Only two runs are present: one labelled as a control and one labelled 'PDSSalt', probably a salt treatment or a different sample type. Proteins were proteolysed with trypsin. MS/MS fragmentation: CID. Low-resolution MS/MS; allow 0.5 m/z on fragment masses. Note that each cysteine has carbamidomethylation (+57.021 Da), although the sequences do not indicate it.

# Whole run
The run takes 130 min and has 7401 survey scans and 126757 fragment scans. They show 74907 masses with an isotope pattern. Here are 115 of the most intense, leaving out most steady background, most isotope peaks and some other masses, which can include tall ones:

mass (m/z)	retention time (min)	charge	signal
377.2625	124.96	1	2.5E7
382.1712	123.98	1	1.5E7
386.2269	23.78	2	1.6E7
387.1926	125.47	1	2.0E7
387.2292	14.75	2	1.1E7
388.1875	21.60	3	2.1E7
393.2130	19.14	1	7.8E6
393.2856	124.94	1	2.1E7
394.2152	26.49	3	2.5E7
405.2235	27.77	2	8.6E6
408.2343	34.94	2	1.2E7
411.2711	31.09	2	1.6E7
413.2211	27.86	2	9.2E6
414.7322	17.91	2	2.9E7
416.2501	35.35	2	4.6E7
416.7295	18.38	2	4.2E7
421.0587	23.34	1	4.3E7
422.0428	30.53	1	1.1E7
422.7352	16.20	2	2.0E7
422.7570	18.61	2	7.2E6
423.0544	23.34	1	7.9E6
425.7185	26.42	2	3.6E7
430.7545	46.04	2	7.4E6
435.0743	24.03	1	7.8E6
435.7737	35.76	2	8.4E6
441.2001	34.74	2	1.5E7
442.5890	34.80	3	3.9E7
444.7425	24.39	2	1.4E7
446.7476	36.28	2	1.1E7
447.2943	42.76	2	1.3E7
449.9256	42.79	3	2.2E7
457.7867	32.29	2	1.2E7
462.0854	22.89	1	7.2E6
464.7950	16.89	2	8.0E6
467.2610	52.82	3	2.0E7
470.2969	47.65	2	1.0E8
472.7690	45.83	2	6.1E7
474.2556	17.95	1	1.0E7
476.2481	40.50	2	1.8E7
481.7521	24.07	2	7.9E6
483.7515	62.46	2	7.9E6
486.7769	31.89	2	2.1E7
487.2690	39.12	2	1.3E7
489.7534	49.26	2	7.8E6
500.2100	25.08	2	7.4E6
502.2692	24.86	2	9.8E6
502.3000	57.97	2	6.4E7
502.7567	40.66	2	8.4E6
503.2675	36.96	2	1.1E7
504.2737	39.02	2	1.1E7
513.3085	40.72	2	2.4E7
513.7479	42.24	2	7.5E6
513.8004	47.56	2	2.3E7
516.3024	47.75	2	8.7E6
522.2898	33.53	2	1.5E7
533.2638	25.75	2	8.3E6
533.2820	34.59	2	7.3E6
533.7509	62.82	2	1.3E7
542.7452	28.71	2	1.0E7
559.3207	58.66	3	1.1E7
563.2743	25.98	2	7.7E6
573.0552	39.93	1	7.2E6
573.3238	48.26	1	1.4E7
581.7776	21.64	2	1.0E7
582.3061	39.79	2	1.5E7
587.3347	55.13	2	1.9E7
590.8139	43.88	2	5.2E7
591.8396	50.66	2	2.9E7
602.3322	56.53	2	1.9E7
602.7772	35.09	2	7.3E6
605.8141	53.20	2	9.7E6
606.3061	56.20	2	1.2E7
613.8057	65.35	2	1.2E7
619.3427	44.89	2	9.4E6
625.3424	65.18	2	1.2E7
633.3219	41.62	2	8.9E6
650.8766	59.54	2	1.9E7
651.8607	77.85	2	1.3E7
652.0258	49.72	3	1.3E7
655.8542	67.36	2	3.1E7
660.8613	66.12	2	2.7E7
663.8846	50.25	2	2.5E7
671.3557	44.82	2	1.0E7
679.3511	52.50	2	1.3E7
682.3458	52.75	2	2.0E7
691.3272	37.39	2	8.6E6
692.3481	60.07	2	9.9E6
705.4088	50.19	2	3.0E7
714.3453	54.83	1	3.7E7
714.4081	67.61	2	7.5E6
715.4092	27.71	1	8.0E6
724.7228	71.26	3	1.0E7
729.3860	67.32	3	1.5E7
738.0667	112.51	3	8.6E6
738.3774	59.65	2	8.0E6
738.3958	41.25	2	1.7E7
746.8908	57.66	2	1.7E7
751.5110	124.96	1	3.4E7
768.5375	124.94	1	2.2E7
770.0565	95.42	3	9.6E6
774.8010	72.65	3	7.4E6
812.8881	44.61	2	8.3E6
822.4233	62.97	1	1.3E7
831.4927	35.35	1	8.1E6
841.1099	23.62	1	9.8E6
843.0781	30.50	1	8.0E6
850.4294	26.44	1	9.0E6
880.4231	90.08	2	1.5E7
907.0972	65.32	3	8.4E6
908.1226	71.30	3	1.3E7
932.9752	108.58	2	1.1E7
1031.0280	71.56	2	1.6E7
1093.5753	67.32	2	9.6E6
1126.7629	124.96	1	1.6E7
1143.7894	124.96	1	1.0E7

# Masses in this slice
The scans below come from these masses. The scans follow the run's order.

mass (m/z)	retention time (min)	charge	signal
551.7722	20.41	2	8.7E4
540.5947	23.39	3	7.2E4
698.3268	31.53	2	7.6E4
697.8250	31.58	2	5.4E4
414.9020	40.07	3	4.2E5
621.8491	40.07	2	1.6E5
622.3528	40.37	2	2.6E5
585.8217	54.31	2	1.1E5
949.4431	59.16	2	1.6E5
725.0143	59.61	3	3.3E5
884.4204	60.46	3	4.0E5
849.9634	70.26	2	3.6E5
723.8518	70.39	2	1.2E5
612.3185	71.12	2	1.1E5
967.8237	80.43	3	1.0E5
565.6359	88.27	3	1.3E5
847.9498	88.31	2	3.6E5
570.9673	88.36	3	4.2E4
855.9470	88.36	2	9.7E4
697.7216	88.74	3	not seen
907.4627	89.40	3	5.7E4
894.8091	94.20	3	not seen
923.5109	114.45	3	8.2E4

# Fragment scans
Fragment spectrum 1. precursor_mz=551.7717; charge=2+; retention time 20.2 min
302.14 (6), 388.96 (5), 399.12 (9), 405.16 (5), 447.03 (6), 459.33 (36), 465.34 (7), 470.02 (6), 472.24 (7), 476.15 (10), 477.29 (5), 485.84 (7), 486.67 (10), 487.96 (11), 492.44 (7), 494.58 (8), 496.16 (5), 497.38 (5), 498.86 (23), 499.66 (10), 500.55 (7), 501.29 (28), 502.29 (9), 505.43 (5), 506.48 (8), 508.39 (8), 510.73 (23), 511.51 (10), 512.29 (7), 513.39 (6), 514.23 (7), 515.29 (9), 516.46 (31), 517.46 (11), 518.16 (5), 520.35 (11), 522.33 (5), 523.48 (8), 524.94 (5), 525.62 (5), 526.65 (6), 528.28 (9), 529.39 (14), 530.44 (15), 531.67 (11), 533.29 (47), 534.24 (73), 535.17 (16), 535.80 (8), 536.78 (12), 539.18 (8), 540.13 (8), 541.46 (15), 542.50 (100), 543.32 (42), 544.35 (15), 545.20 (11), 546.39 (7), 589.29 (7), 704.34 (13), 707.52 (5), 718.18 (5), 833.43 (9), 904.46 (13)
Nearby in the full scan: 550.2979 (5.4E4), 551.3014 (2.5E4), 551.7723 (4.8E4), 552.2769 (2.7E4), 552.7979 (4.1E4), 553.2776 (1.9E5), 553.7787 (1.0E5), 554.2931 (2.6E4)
Sequence: TPAEDISNQK, 99%
Peaks accounted for: b4 (399.12); y4 (476.15); b5-H2O (496.16); y9^2 (501.29); b5 (514.23); p-H2O^2 (542.50); y5 (589.29); y6 (704.34); y7 (833.43); y8 (904.46)

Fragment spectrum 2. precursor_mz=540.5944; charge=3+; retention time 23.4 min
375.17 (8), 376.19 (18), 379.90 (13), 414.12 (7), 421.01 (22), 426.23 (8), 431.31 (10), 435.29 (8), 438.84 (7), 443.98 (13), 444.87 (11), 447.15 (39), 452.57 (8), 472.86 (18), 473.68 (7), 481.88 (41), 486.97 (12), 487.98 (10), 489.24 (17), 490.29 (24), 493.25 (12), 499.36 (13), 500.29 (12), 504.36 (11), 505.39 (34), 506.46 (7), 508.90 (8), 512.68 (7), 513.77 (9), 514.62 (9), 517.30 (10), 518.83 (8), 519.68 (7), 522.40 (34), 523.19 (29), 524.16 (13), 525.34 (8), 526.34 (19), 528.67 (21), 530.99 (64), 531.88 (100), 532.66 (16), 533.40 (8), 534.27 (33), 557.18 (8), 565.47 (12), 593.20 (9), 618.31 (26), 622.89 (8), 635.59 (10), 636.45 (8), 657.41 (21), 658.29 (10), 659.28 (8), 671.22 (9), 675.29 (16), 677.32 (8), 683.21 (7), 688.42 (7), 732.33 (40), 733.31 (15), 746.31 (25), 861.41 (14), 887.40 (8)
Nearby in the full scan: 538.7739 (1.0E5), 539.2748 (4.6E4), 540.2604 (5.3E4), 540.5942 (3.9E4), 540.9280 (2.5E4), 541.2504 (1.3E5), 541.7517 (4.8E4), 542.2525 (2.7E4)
Sequence: DKEGQVTEGGQDSIR picked at isotope +1, 90%
Peaks accounted for: y3 (375.17); b7^2 (379.90); y8^2 (431.31); b8-H2O^2 (435.29); b9^2 or y9-H2O^2 (472.86); y9^2 (481.88); y4 (490.29); y10^2 (530.99); p-H2O^3 (534.27); b11^2 (565.47); y5 (618.31); b12^2 (622.89); y6 (675.29); y13^2 (688.42); y7 (732.33); y7 13C (733.31); y8 (861.41); b8 (887.40)

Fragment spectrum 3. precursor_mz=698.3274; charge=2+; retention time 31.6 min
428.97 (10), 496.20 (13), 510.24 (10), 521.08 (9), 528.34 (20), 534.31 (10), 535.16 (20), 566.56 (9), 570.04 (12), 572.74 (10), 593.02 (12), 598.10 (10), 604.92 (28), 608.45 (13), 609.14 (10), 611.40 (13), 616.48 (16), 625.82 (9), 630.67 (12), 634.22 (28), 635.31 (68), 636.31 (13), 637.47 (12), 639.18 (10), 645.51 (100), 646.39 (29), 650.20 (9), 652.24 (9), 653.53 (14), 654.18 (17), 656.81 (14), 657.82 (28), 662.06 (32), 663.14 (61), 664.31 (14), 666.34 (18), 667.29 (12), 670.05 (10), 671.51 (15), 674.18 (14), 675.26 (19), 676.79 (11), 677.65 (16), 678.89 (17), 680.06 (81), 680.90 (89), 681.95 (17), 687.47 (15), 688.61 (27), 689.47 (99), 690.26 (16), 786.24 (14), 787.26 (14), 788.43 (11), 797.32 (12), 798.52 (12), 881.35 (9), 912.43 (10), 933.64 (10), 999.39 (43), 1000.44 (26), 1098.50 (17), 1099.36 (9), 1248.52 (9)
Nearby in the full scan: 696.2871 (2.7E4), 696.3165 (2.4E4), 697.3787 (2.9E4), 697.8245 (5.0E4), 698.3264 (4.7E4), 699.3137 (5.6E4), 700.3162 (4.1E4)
Sequence: APQVSDGEDSYVK picked at isotope +1, 99%
Peaks accounted for: y4 (496.20); b6 (598.10); y5 (611.40); y7 (797.32); b9-H2O (881.35); y8 (912.43); y9 (999.39); y9 13C (1000.44); y10 (1098.50); y10 13C (1099.36); b12 (1248.52)

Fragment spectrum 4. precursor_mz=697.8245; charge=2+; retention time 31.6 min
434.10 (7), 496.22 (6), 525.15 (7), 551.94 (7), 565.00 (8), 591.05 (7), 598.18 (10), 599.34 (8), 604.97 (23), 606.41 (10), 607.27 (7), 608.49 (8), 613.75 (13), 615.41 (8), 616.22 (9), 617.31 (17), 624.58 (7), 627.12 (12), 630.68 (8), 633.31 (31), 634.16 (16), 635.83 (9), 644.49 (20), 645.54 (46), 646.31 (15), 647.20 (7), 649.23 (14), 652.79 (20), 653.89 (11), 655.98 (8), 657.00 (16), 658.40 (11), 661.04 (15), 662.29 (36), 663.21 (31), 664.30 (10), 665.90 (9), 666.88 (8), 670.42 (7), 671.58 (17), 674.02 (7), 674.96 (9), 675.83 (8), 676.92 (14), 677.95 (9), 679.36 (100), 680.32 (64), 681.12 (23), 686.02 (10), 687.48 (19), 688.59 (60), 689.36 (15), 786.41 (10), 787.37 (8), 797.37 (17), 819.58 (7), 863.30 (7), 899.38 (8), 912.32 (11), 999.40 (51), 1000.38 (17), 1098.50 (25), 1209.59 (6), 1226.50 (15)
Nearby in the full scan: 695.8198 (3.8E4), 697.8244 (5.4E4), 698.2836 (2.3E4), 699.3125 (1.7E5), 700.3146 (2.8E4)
Sequence: APQVSDGEDSYVK, 99%
Peaks accounted for: y4 (496.22); b6 (598.18); y11^2 (613.75); y12^2 (662.29); p-H2O^2 (688.59); y7 (797.37); b9 (899.38); y8 (912.32); y9 (999.40); y9 13C (1000.38); y10 (1098.50); y11-NH3 (1209.59); y11 (1226.50)

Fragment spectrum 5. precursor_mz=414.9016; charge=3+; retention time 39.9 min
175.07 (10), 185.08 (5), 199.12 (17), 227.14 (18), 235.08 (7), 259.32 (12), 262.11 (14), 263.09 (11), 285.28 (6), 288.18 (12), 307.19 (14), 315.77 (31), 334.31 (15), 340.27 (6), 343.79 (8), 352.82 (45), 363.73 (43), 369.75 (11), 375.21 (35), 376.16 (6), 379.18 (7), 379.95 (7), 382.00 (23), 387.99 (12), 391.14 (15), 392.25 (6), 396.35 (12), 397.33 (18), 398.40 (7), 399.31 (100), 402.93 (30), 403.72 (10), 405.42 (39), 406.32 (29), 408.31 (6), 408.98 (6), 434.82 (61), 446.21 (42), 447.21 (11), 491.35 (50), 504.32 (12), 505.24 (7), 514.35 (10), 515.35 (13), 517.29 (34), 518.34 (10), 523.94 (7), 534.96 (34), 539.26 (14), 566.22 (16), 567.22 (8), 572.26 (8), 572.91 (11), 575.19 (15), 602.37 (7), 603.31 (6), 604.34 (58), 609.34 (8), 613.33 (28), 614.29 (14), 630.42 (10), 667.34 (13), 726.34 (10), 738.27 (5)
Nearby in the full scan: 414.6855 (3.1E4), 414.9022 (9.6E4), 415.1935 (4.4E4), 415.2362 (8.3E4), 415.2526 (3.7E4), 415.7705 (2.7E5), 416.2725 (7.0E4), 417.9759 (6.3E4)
Sequence: RGDAGGVLAAISR, 99%
Peaks accounted for: y1 (175.07); y5^2 (259.32); y2 (262.11); y6^2 (315.77); b8^2 (363.73); y3 (375.21); y3 13C (376.16); b9^2 (399.31); p-H2O^3 (408.98); b10^2 (434.82); y4 (446.21); y4 13C (447.21); b11^2 (491.35); b6 (514.35); y11^2 (515.35); y5 (517.29); y5 13C (518.34); b12^2 (534.96); b7 (613.33); b7 13C (614.29); y6 (630.42); b8 (726.34)

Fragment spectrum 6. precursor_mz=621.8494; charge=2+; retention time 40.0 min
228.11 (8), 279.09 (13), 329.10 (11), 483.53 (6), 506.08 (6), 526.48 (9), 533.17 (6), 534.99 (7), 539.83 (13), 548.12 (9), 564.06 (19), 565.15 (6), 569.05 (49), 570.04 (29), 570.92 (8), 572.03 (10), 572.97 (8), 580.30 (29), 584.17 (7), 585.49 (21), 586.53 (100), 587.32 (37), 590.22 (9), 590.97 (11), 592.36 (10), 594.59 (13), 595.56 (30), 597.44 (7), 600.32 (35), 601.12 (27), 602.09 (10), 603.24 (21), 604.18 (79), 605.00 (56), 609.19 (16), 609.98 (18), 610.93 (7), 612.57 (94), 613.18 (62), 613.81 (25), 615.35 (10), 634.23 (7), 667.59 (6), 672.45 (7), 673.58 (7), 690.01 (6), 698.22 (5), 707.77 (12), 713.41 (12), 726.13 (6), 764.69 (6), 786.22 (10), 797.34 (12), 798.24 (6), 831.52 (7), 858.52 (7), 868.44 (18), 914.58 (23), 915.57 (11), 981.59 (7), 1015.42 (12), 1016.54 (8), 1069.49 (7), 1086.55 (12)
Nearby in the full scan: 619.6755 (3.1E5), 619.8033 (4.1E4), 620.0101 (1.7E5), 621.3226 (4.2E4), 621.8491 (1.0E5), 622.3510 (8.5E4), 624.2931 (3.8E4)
Sequence: RGDAGGVLAAISR, 99%
Peaks accounted for: b3 (329.10); p-H2O^2 (612.57); y8 (786.22); b9 (797.34); b9 13C (798.24); b10 (868.44); y10 (914.58); y10 13C (915.57); b11 (981.59); y12-NH3 (1069.49); y12 (1086.55)

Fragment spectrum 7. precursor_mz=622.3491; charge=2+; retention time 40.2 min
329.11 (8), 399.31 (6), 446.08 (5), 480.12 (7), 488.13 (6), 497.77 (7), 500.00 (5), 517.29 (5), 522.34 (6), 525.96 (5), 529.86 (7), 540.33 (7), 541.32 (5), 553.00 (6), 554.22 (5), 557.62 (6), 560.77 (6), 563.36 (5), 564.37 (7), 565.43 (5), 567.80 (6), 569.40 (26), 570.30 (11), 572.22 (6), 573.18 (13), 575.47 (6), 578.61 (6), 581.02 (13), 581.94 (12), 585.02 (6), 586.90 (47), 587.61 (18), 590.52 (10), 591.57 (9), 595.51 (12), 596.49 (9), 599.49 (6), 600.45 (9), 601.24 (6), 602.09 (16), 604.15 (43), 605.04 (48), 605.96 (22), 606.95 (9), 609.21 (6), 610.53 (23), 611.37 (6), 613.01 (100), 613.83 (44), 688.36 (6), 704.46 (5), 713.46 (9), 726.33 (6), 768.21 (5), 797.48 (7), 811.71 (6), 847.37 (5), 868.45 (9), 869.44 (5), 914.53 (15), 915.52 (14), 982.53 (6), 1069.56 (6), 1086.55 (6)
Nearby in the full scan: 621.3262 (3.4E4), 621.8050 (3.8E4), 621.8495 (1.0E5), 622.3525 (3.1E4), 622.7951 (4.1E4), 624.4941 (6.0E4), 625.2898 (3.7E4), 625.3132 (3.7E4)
Sequence: RGDAGGVLAAISR picked at isotope +1, 98%
Peaks accounted for: b3 (329.11); y5 (517.29); p-H2O^2 (613.01); b8 (726.33); b9 (797.48); b10 (868.45); b10 13C (869.44); y10 (914.53); y12-NH3 (1069.56); y12 (1086.55)

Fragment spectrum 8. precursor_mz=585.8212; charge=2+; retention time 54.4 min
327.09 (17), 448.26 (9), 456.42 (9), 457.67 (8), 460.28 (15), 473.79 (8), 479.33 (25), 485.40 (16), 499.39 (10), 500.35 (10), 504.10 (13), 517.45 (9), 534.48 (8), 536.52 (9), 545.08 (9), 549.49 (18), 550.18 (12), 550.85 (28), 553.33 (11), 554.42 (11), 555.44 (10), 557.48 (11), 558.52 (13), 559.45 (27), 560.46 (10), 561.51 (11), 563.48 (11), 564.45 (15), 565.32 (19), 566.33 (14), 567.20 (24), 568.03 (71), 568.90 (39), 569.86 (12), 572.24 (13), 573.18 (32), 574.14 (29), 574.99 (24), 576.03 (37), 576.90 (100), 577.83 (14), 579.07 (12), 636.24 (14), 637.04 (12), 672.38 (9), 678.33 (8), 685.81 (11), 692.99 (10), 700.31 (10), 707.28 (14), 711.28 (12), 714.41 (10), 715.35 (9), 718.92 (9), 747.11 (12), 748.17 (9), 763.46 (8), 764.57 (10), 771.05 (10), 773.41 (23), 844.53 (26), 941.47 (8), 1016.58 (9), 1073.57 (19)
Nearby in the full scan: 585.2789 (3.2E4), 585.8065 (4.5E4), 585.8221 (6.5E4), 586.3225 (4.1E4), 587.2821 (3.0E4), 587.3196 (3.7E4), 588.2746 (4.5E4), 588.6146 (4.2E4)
Sequence: PGGDATLGELLK, 99%
Peaks accounted for: b4 (327.09); y5 (559.45); y5 13C (560.46); p-H2O^2 (576.90); y6 (672.38); y7 (773.41); y8 (844.53); y9-H2O (941.47); y10 (1016.58); y11 (1073.57)

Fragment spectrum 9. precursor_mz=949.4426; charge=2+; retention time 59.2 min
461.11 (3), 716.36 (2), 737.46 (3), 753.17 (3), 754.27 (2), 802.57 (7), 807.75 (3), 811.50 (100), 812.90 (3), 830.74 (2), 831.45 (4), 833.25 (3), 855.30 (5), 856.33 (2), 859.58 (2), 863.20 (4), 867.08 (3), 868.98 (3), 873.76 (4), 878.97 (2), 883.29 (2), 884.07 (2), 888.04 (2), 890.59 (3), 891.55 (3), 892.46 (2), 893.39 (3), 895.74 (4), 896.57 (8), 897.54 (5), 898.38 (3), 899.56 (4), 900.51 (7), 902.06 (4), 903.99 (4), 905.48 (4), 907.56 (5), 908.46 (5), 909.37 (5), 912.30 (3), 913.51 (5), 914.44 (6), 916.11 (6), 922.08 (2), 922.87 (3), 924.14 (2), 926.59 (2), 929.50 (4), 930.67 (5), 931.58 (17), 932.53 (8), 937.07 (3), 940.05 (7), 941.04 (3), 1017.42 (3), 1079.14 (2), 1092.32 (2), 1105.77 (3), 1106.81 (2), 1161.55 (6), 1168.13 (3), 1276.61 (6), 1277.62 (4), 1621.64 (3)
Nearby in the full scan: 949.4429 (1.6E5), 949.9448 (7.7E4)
Sequence: YLPTFDGSADDADAIGAAK, 90%
Peaks accounted for: y8 (716.36); b6 (737.46); y17^2 (811.50); y9 (831.45); y10-NH3 (929.50); y11 (1017.42); y13 (1161.55); y14 (1276.61); y14 13C (1277.62); y17 (1621.64)

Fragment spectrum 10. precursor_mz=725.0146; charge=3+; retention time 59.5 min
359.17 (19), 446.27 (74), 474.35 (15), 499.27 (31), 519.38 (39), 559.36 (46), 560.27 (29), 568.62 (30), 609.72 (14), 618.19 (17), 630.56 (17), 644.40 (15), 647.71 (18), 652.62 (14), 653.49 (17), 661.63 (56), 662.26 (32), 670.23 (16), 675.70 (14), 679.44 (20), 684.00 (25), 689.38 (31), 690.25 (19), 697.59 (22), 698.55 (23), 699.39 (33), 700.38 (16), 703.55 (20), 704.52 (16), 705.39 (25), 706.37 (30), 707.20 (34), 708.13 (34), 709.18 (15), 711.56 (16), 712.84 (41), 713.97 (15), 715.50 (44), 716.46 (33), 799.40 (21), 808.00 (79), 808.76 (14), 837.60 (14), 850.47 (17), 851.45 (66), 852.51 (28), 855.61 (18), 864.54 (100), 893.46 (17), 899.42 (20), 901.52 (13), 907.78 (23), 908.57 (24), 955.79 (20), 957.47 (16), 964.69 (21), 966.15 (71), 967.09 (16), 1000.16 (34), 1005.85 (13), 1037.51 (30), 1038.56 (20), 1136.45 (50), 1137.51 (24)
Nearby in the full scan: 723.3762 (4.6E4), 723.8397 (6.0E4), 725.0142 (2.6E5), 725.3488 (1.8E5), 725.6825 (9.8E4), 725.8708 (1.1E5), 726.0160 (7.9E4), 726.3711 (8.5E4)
Sequence: LEEQAEHGGGGAWEYLSLAR, 99%
Peaks accounted for: y3 (359.17); y4 (446.27); y8^2 (519.38); y5 (559.36); b13^2 (661.63); y6-NH3 (705.39); b15^2 (808.00); y16^2 (837.60); y7 (851.45); y7 13C (852.51); b16^2 (864.54); y17^2 (901.52); b18^2 (964.69); y18^2 (966.15); b19^2 (1000.16); y8 (1037.51); y8 13C (1038.56); b12 (1136.45); b12 13C (1137.51)

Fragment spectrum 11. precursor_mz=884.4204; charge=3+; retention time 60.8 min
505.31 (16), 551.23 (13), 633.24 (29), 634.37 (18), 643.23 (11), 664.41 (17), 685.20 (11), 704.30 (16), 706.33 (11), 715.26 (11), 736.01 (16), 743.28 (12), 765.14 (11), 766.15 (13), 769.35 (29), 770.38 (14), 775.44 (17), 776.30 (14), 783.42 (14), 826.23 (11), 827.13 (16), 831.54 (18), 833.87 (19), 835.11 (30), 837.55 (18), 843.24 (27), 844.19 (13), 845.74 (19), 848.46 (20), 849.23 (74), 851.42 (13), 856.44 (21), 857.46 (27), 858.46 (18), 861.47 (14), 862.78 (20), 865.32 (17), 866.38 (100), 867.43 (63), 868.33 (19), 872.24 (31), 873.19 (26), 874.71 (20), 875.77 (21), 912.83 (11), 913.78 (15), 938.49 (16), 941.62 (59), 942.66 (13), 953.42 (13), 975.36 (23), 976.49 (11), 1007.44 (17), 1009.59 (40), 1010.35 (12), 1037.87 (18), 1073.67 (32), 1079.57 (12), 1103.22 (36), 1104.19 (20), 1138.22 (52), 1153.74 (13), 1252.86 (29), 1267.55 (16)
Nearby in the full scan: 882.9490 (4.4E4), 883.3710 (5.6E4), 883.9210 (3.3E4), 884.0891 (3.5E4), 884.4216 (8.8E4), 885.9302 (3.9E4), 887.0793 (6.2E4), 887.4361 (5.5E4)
Sequence: KEENQSPAYALSEIDEAAAGAETQK picked at isotope +1, 80%
Peaks accounted for: y4 (505.31); y6 (633.24); y7 (704.30); y8 (775.44); b8-H2O (866.38); b8-H2O 13C (867.43); b17^2 (938.49); y10 (975.36); y10 13C (976.49); b19^2 (1009.59); b21^2 (1073.67); b22^2 (1138.22); b24^2 or y24-H2O^2 (1252.86)

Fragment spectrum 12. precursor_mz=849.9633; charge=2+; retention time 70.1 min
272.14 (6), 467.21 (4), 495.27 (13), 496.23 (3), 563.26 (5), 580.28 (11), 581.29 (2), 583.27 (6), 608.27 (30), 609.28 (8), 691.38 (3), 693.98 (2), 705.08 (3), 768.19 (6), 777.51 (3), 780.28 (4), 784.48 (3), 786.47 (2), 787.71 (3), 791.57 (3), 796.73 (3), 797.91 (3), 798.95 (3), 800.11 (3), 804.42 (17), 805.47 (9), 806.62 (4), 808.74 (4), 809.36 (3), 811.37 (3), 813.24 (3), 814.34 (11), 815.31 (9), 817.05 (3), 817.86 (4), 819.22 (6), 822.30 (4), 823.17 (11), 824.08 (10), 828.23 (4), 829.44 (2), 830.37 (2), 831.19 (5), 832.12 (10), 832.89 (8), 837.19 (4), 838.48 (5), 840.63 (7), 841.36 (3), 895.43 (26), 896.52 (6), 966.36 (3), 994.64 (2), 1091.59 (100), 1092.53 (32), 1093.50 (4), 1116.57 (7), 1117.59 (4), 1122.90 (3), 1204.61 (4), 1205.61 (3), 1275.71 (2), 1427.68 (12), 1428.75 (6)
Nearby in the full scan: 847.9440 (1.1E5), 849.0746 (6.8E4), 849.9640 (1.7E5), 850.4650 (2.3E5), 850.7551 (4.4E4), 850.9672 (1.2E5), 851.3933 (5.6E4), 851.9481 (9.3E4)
Sequence: YFIALPVPSQPVDPR, 99%
Peaks accounted for: y2 (272.14); a4 (467.21); b4 (495.27); b4 13C (496.23); a5 (580.28); y5 (583.27); b5 (608.27); b5 13C (609.28); y7-H2O (780.28); b7-H2O (786.47); b7 (804.42); b7 13C (805.47); y8 (895.43); y8 13C (896.52); y9 (994.64); y10 (1091.59); y10 13C (1092.53); b10 (1116.57); b10 13C (1117.59); y11 (1204.61); y11 13C (1205.61); y12 (1275.71); b13 (1427.68); b13 13C (1428.75)

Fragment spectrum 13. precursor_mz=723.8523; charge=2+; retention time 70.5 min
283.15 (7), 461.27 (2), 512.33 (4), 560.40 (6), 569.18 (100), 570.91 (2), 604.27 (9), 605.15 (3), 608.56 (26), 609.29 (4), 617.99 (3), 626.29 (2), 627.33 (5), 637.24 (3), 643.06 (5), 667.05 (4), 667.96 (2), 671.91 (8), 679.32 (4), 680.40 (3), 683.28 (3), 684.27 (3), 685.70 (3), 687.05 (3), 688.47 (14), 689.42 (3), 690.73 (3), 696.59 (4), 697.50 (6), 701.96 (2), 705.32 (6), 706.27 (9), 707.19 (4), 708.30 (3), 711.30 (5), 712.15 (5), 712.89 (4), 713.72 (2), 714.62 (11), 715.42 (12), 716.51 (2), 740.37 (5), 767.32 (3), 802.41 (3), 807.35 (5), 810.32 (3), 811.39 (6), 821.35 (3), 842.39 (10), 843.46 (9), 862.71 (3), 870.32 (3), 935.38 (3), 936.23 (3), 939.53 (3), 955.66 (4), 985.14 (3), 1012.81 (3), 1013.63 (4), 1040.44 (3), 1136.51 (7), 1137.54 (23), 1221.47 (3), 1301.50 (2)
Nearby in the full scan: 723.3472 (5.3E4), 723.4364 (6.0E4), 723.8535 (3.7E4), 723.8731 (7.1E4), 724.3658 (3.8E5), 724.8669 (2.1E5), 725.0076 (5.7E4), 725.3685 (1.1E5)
Sequence: DDPYIYAFNSLK picked at isotope +1, 75%
Peaks accounted for: y4 (461.27); b5 (604.27); b5 13C (605.15); y5 or y10^2 (608.56); y6 (679.32); p-H2O^2 (714.62); b6 (767.32); y7 (842.39); y8 (955.66)

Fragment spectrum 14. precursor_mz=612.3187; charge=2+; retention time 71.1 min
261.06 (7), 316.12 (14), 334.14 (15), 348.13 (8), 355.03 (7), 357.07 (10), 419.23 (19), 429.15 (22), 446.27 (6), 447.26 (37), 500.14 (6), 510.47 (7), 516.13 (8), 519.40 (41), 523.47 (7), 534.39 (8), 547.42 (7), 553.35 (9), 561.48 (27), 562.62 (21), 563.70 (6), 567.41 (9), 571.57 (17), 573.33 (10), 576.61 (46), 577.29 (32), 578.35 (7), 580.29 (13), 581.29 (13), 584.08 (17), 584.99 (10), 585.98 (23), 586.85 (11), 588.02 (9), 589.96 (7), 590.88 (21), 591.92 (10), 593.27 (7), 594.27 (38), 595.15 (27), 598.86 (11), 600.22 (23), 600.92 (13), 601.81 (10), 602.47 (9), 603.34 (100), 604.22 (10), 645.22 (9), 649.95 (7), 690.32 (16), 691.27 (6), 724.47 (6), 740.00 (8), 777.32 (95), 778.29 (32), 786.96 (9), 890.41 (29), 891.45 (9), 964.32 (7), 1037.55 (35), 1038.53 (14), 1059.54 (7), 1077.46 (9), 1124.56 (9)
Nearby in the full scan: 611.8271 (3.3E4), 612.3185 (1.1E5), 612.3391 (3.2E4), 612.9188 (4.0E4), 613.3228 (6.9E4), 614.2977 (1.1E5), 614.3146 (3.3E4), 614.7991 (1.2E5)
Sequence: VSFLSEDWLK, 99%
Peaks accounted for: b3-H2O (316.12); b3 (334.14); a4 (419.23); b4-H2O or y3-NH3 (429.15); y3 (446.27); b4 (447.26); b5-H2O (516.13); y8^2 (519.40); b5 (534.39); p-H2O^2 (603.34); b6-H2O (645.22); y5 (690.32); y5 13C (691.27); y6 (777.32); y7 (890.41); y7 13C (891.45); b8 (964.32); y8 (1037.55); y8 13C (1038.53); b9-H2O (1059.54); b9 (1077.46); y9 (1124.56)

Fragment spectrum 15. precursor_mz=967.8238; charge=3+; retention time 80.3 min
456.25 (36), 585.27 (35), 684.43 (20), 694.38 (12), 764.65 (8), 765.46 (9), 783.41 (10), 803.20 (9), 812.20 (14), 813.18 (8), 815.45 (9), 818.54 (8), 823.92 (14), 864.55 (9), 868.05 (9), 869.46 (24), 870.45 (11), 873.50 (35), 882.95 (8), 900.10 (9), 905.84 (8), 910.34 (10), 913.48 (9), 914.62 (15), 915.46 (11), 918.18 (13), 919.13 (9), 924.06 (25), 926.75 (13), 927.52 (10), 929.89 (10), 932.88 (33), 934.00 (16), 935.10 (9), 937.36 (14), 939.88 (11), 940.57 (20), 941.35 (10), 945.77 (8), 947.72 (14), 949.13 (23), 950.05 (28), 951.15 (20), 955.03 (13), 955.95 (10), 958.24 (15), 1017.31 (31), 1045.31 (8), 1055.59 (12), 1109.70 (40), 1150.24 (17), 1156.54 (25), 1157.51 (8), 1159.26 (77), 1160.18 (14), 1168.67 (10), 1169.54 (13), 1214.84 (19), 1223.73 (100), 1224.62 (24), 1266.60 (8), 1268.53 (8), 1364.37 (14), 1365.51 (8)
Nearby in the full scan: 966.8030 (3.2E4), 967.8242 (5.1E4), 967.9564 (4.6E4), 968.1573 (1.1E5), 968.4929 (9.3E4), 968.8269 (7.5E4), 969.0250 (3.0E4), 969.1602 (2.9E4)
Sequence: DLDAVDGGAHLDSPLGLVTDAGQVEPLAR, 90%
Peaks accounted for: y4 (456.25); y5 (585.27); y6 (684.43); y16^2 (818.54); b17^2 (823.92); b18-H2O^2 (864.55); y8 (869.46); y8 13C (870.45); b18^2 (873.50); b19^2 (924.06); y9 (940.57); b21^2 (1017.31); b22^2 (1045.31); y10 (1055.59); b23^2 (1109.70); y11 (1156.54); y11 13C (1157.51); b24^2 (1159.26); b25^2 (1223.73); b13 (1266.60); b28^2 (1364.37)

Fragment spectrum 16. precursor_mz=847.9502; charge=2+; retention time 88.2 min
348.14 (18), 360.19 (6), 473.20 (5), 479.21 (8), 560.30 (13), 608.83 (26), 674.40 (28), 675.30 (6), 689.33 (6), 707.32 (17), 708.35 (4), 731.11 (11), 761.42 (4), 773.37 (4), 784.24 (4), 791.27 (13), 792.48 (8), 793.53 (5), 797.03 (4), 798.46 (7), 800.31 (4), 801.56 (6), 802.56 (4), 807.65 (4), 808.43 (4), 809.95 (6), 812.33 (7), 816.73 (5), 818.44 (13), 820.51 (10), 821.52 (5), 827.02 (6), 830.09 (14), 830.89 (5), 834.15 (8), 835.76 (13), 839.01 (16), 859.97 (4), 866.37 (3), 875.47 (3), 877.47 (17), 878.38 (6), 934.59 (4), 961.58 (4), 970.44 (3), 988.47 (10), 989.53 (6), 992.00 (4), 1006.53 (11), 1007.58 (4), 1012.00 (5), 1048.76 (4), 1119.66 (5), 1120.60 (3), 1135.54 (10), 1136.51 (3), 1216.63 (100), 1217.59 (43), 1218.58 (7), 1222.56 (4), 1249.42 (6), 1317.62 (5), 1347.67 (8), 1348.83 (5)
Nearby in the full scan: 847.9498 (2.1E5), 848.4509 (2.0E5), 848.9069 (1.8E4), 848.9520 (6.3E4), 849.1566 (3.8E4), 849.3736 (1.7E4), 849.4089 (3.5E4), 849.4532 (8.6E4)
Sequence: SFLMPIEGIFSIQGR, 99%
Peaks accounted for: b3 (348.14); y3 (360.19); y4 (473.20); b4 (479.21); y5 (560.30); y11^2 (608.83); y12^2 (674.40); y6 (707.32); y6 13C (708.35); y13^2 (731.11); b7-H2O (800.31); b7 (818.44); y7 (820.51); y7 13C (821.52); p-H2O^2 (839.01); b8 (875.47); y8 (877.47); y8 13C (878.38); b9-H2O (970.44); b9 (988.47); y9 (1006.53); y9 13C (1007.58); y10 (1119.66); y10 13C (1120.60); b10 (1135.54); b10 13C (1136.51); y11 (1216.63); y11 13C (1217.59); b11 (1222.56); b12-H2O (1317.62); y12 (1347.67); y12 13C (1348.83)

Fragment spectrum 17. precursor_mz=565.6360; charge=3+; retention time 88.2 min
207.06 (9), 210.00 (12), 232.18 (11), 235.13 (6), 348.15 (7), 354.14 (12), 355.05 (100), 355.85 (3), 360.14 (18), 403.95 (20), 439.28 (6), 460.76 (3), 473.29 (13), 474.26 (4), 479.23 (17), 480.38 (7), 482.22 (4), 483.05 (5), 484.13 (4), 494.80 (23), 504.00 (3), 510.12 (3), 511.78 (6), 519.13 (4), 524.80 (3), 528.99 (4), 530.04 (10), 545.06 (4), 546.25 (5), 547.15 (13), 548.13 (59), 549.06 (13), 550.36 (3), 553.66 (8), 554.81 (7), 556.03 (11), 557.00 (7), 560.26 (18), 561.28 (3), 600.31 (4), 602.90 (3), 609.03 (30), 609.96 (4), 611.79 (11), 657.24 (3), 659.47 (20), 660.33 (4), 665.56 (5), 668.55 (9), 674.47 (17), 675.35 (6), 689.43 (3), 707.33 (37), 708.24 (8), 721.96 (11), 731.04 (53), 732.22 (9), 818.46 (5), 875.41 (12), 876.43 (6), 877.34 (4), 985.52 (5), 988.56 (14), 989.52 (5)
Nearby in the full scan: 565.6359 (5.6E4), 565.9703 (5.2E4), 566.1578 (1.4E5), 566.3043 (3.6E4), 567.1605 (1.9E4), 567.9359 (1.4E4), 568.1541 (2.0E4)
The same neutral mass as scan 16, in a different charge state and at about the same time. Shared peaks include scan 16's b8, y3, y4, y5, y6, y11^2, y12^2 and y13^2.
Sequence: SFLMPIEGIFSIQGR, 99%
Peaks accounted for: a2 (207.06); y2 (232.18); b2 (235.13); b3 (348.15); y6^2 (354.14); y3 (360.14); y8^2 (439.28); y4 (473.29); y4 13C (474.26); b4 (479.23); b4 13C (480.38); b9^2 or y9-H2O^2 (494.80); y9^2 (504.00); y5 (560.26); y5 13C (561.28); y11^2 (609.03); b11^2 (611.79); b12-H2O^2 (659.47); b12^2 (668.55); y12^2 (674.47); y6 (707.33); y6 13C (708.24); y13-H2O^2 (721.96); y13^2 (731.04); b7 (818.46); b8 (875.41); b8 13C (876.43); b9 or y9-H2O (988.56)

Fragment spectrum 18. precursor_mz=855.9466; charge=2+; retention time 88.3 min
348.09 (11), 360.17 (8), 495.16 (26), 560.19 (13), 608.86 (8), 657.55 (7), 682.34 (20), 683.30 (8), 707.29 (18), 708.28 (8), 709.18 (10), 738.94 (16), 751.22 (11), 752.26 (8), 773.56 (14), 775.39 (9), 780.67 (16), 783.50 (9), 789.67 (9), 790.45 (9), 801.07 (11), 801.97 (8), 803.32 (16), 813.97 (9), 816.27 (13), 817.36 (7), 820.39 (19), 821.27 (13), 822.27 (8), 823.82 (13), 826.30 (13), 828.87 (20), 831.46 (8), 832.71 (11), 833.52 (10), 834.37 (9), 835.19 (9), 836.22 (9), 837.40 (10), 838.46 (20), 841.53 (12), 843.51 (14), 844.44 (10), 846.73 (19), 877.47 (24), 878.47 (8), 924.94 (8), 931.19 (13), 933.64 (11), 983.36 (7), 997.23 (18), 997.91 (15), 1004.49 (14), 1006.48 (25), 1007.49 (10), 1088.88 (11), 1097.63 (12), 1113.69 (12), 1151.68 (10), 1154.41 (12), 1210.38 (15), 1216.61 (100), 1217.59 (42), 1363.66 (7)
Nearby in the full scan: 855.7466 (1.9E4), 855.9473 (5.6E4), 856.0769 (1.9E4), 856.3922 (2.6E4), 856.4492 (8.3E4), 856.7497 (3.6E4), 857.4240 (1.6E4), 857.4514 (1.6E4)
Relative to scan 17, this peptide measures about 15.99 Da heavier. Shared peaks include that scan's b3, y3, y5, y6 and y11^2. Moved by the same mass, divided by the ion's charge: that scan's b4 to 495.16, y12^2 to 682.34, y13^2 to 738.94.
Sequence: SFLM(+15.99)PIEGIFSIQGR, 99%
Peaks accounted for: b3 (348.09); y3 (360.17); b4 (495.16); y5 (560.19); y11^2 (608.86); y12^2 (682.34); y6 (707.29); y6 13C (708.28); y13^2 (738.94); b7-H2O (816.27); y7 (820.39); y8 (877.47); y8 13C (878.47); b9 (1004.49); y9 (1006.48); y9 13C (1007.49); y11 (1216.61); y11 13C (1217.59); y12 (1363.66)

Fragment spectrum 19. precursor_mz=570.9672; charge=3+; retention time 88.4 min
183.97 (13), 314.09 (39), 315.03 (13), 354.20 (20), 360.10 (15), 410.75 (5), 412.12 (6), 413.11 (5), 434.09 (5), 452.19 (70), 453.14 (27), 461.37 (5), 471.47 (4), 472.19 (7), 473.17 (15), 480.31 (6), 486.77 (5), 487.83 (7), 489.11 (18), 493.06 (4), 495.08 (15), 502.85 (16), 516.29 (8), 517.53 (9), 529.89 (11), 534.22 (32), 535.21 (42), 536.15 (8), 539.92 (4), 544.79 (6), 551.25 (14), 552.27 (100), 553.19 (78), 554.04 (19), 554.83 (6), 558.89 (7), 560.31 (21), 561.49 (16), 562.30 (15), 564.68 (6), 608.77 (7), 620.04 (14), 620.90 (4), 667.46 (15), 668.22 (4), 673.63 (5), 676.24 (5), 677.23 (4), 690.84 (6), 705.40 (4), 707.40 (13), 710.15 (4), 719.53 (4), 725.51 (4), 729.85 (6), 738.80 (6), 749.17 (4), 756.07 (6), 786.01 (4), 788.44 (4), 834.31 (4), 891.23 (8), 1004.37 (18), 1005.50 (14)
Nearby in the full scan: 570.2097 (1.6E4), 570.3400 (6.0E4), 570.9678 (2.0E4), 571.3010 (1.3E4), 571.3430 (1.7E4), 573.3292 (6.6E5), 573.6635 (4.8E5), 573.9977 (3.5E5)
The same neutral mass as scan 18, at another charge and at about the same time. The peaks in common include scan 18's b4, b9, y3, y6, y11^2 and y13^2.
Sequence: SFLM(+15.99)PIEGIFSIQGR, 99%
Peaks accounted for: y6^2 (354.20); y3 (360.10); y7^2 (410.75); y4 (473.17); b4 (495.08); b9^2 (502.85); y10-H2O^2 (551.25); y5 or y10^2 (560.31); y11^2 (608.77); b11^2 (620.04); b12-H2O^2 (667.46); b12^2 (676.24); b6 (705.40); y6 (707.40); y13^2 (738.80); b7 (834.31); b8 (891.23); b9 (1004.37); b9 13C (1005.50)

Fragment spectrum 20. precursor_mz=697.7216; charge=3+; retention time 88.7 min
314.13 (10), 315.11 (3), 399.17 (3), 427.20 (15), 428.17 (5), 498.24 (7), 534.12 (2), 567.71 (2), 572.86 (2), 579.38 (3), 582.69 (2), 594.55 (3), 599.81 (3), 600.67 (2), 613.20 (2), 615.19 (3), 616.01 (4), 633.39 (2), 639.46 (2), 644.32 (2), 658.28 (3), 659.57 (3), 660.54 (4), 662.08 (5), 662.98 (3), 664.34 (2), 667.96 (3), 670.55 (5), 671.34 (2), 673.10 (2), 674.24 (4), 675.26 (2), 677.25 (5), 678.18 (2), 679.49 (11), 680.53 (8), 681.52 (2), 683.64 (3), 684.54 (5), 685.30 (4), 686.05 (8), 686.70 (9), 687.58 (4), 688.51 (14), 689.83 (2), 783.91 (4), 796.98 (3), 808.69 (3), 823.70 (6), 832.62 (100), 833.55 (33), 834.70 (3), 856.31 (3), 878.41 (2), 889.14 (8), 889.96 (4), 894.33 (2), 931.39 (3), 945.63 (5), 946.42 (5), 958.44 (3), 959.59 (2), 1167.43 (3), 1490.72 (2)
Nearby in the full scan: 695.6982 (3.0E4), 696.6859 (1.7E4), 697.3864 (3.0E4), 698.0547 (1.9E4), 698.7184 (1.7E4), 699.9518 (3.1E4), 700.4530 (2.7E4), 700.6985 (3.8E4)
Sequence: SLLIPPAPLTACGDWPLLR picked at isotope +1, 90%
Peaks accounted for: b3 (314.13); b4 (427.20); b4 13C (428.17); y4 (498.24); y5 (684.54); y14^2 (783.91); b15^2 (796.98); y15^2 (832.62); y7 (856.31); y16^2 (889.14); y17^2 (945.63); b18^2 (958.44)

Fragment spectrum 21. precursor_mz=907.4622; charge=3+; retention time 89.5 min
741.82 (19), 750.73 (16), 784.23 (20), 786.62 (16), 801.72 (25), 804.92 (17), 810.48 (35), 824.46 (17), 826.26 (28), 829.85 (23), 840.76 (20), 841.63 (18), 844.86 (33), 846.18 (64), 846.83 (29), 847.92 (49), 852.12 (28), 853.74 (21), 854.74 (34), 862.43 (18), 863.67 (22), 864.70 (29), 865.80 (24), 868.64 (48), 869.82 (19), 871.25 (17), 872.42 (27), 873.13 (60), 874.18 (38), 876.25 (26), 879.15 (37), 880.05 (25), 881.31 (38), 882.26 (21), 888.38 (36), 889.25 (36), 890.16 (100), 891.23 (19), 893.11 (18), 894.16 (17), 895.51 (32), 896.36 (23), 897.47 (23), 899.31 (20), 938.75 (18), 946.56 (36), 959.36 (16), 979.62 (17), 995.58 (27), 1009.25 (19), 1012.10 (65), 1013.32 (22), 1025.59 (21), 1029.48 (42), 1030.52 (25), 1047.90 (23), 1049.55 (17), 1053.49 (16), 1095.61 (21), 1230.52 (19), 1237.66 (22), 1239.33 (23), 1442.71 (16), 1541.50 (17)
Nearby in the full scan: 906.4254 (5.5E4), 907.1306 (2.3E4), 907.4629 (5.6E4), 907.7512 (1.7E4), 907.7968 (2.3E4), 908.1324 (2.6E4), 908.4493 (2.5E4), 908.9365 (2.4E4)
Sequence: TASQSAANANLPGPGSSLATLITMFGNK picked at isotope +1, 60%
Peaks accounted for: y7 (810.48); y17^2 (846.18); b20-H2O^2 (890.16); b10-NH3 or b20^2 (899.31); b21-H2O^2 (946.56); y19^2 (959.36); b22^2 (1012.10); b11 (1029.48); b11 13C (1030.52); y10 (1095.61); y25^2 or b26^2 (1230.52)

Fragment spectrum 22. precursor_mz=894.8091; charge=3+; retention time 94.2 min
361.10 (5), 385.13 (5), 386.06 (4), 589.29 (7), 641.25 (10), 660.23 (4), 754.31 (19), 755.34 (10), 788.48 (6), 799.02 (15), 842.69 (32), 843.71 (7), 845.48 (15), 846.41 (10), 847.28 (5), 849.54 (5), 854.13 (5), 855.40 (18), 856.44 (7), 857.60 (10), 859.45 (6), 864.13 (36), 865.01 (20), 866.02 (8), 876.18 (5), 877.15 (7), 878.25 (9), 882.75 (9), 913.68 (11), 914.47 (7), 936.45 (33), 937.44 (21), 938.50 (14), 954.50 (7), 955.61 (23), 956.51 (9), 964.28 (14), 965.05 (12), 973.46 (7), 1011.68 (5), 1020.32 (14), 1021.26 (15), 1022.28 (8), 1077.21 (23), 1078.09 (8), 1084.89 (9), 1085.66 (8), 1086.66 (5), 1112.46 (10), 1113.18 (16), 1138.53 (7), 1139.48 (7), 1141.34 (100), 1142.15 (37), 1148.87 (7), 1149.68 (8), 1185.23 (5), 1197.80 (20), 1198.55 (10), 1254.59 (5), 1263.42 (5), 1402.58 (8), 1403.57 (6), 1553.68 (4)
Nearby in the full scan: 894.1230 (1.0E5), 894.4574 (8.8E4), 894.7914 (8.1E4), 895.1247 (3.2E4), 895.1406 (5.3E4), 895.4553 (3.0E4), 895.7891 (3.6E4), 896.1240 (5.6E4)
Sequence: GVMLGADQPVILHMLDIEFAAEALK picked at isotope +1, 90%
Peaks accounted for: b8-H2O (754.31); b8-H2O 13C (755.34); b15^2 (788.48); y22^3 (799.02); y23^3 (842.69); y15^2 (857.60); y8 (878.25); y17^2 (955.61); y9-H2O (973.46); y19^2 (1077.21); y20^2 (1112.46); y21^2 (1141.34); y22^2 (1197.80); y23^2 (1263.42)

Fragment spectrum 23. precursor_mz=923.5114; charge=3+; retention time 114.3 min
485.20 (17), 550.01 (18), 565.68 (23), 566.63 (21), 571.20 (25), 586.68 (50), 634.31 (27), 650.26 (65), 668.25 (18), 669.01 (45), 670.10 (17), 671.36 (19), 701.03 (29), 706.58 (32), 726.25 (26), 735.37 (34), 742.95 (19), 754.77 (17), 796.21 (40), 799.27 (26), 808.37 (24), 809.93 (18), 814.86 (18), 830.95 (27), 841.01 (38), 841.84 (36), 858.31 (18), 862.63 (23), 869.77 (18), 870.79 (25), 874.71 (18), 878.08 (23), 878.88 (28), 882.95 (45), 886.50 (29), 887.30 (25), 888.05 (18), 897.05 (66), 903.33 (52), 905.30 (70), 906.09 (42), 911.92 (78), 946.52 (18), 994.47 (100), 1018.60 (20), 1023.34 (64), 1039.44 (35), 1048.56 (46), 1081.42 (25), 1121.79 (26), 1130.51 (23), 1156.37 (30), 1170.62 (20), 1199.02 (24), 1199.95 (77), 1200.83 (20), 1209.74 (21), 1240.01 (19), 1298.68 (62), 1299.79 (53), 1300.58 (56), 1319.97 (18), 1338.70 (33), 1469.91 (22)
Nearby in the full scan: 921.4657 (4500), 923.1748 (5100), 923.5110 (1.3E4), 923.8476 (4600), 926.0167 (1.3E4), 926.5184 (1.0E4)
Sequence: DALAPALEDLVFTLPAPSFTVPELLK picked at isotope +1, 90%
Peaks accounted for: y4-NH3 (485.20); b7-H2O (634.31); y13^2 (706.58); b14^2 (735.37); y15^2 (830.95); b18^2 (911.92); y8 (946.52); y18^2 (994.47); y10 (1130.51); y12 (1298.68); y12 13C (1299.79); b14 (1469.91)

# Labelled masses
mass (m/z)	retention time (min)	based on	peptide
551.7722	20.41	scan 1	TPAEDISNQK
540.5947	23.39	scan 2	DKEGQVTEGGQDSIR picked at isotope +1
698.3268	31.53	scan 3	APQVSDGEDSYVK picked at isotope +1
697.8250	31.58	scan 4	APQVSDGEDSYVK
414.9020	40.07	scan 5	RGDAGGVLAAISR
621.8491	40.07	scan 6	RGDAGGVLAAISR
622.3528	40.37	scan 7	RGDAGGVLAAISR picked at isotope +1
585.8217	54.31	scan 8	PGGDATLGELLK
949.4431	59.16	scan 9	YLPTFDGSADDADAIGAAK
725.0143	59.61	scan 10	LEEQAEHGGGGAWEYLSLAR
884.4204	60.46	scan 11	KEENQSPAYALSEIDEAAAGAETQK picked at isotope +1 (uncertain)
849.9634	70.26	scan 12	YFIALPVPSQPVDPR
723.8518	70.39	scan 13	DDPYIYAFNSLK picked at isotope +1 (uncertain)
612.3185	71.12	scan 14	VSFLSEDWLK
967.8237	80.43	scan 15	DLDAVDGGAHLDSPLGLVTDAGQVEPLAR
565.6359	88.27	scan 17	SFLMPIEGIFSIQGR
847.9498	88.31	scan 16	SFLMPIEGIFSIQGR
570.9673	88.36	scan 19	SFLM(+15.99)PIEGIFSIQGR
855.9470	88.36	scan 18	SFLM(+15.99)PIEGIFSIQGR
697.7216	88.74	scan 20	SLLIPPAPLTACGDWPLLR picked at isotope +1
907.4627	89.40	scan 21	TASQSAANANLPGPGSSLATLITMFGNK picked at isotope +1 (uncertain)
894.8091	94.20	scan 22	GVMLGADQPVILHMLDIEFAAEALK picked at isotope +1
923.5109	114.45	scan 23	DALAPALEDLVFTLPAPSFTVPELLK picked at isotope +1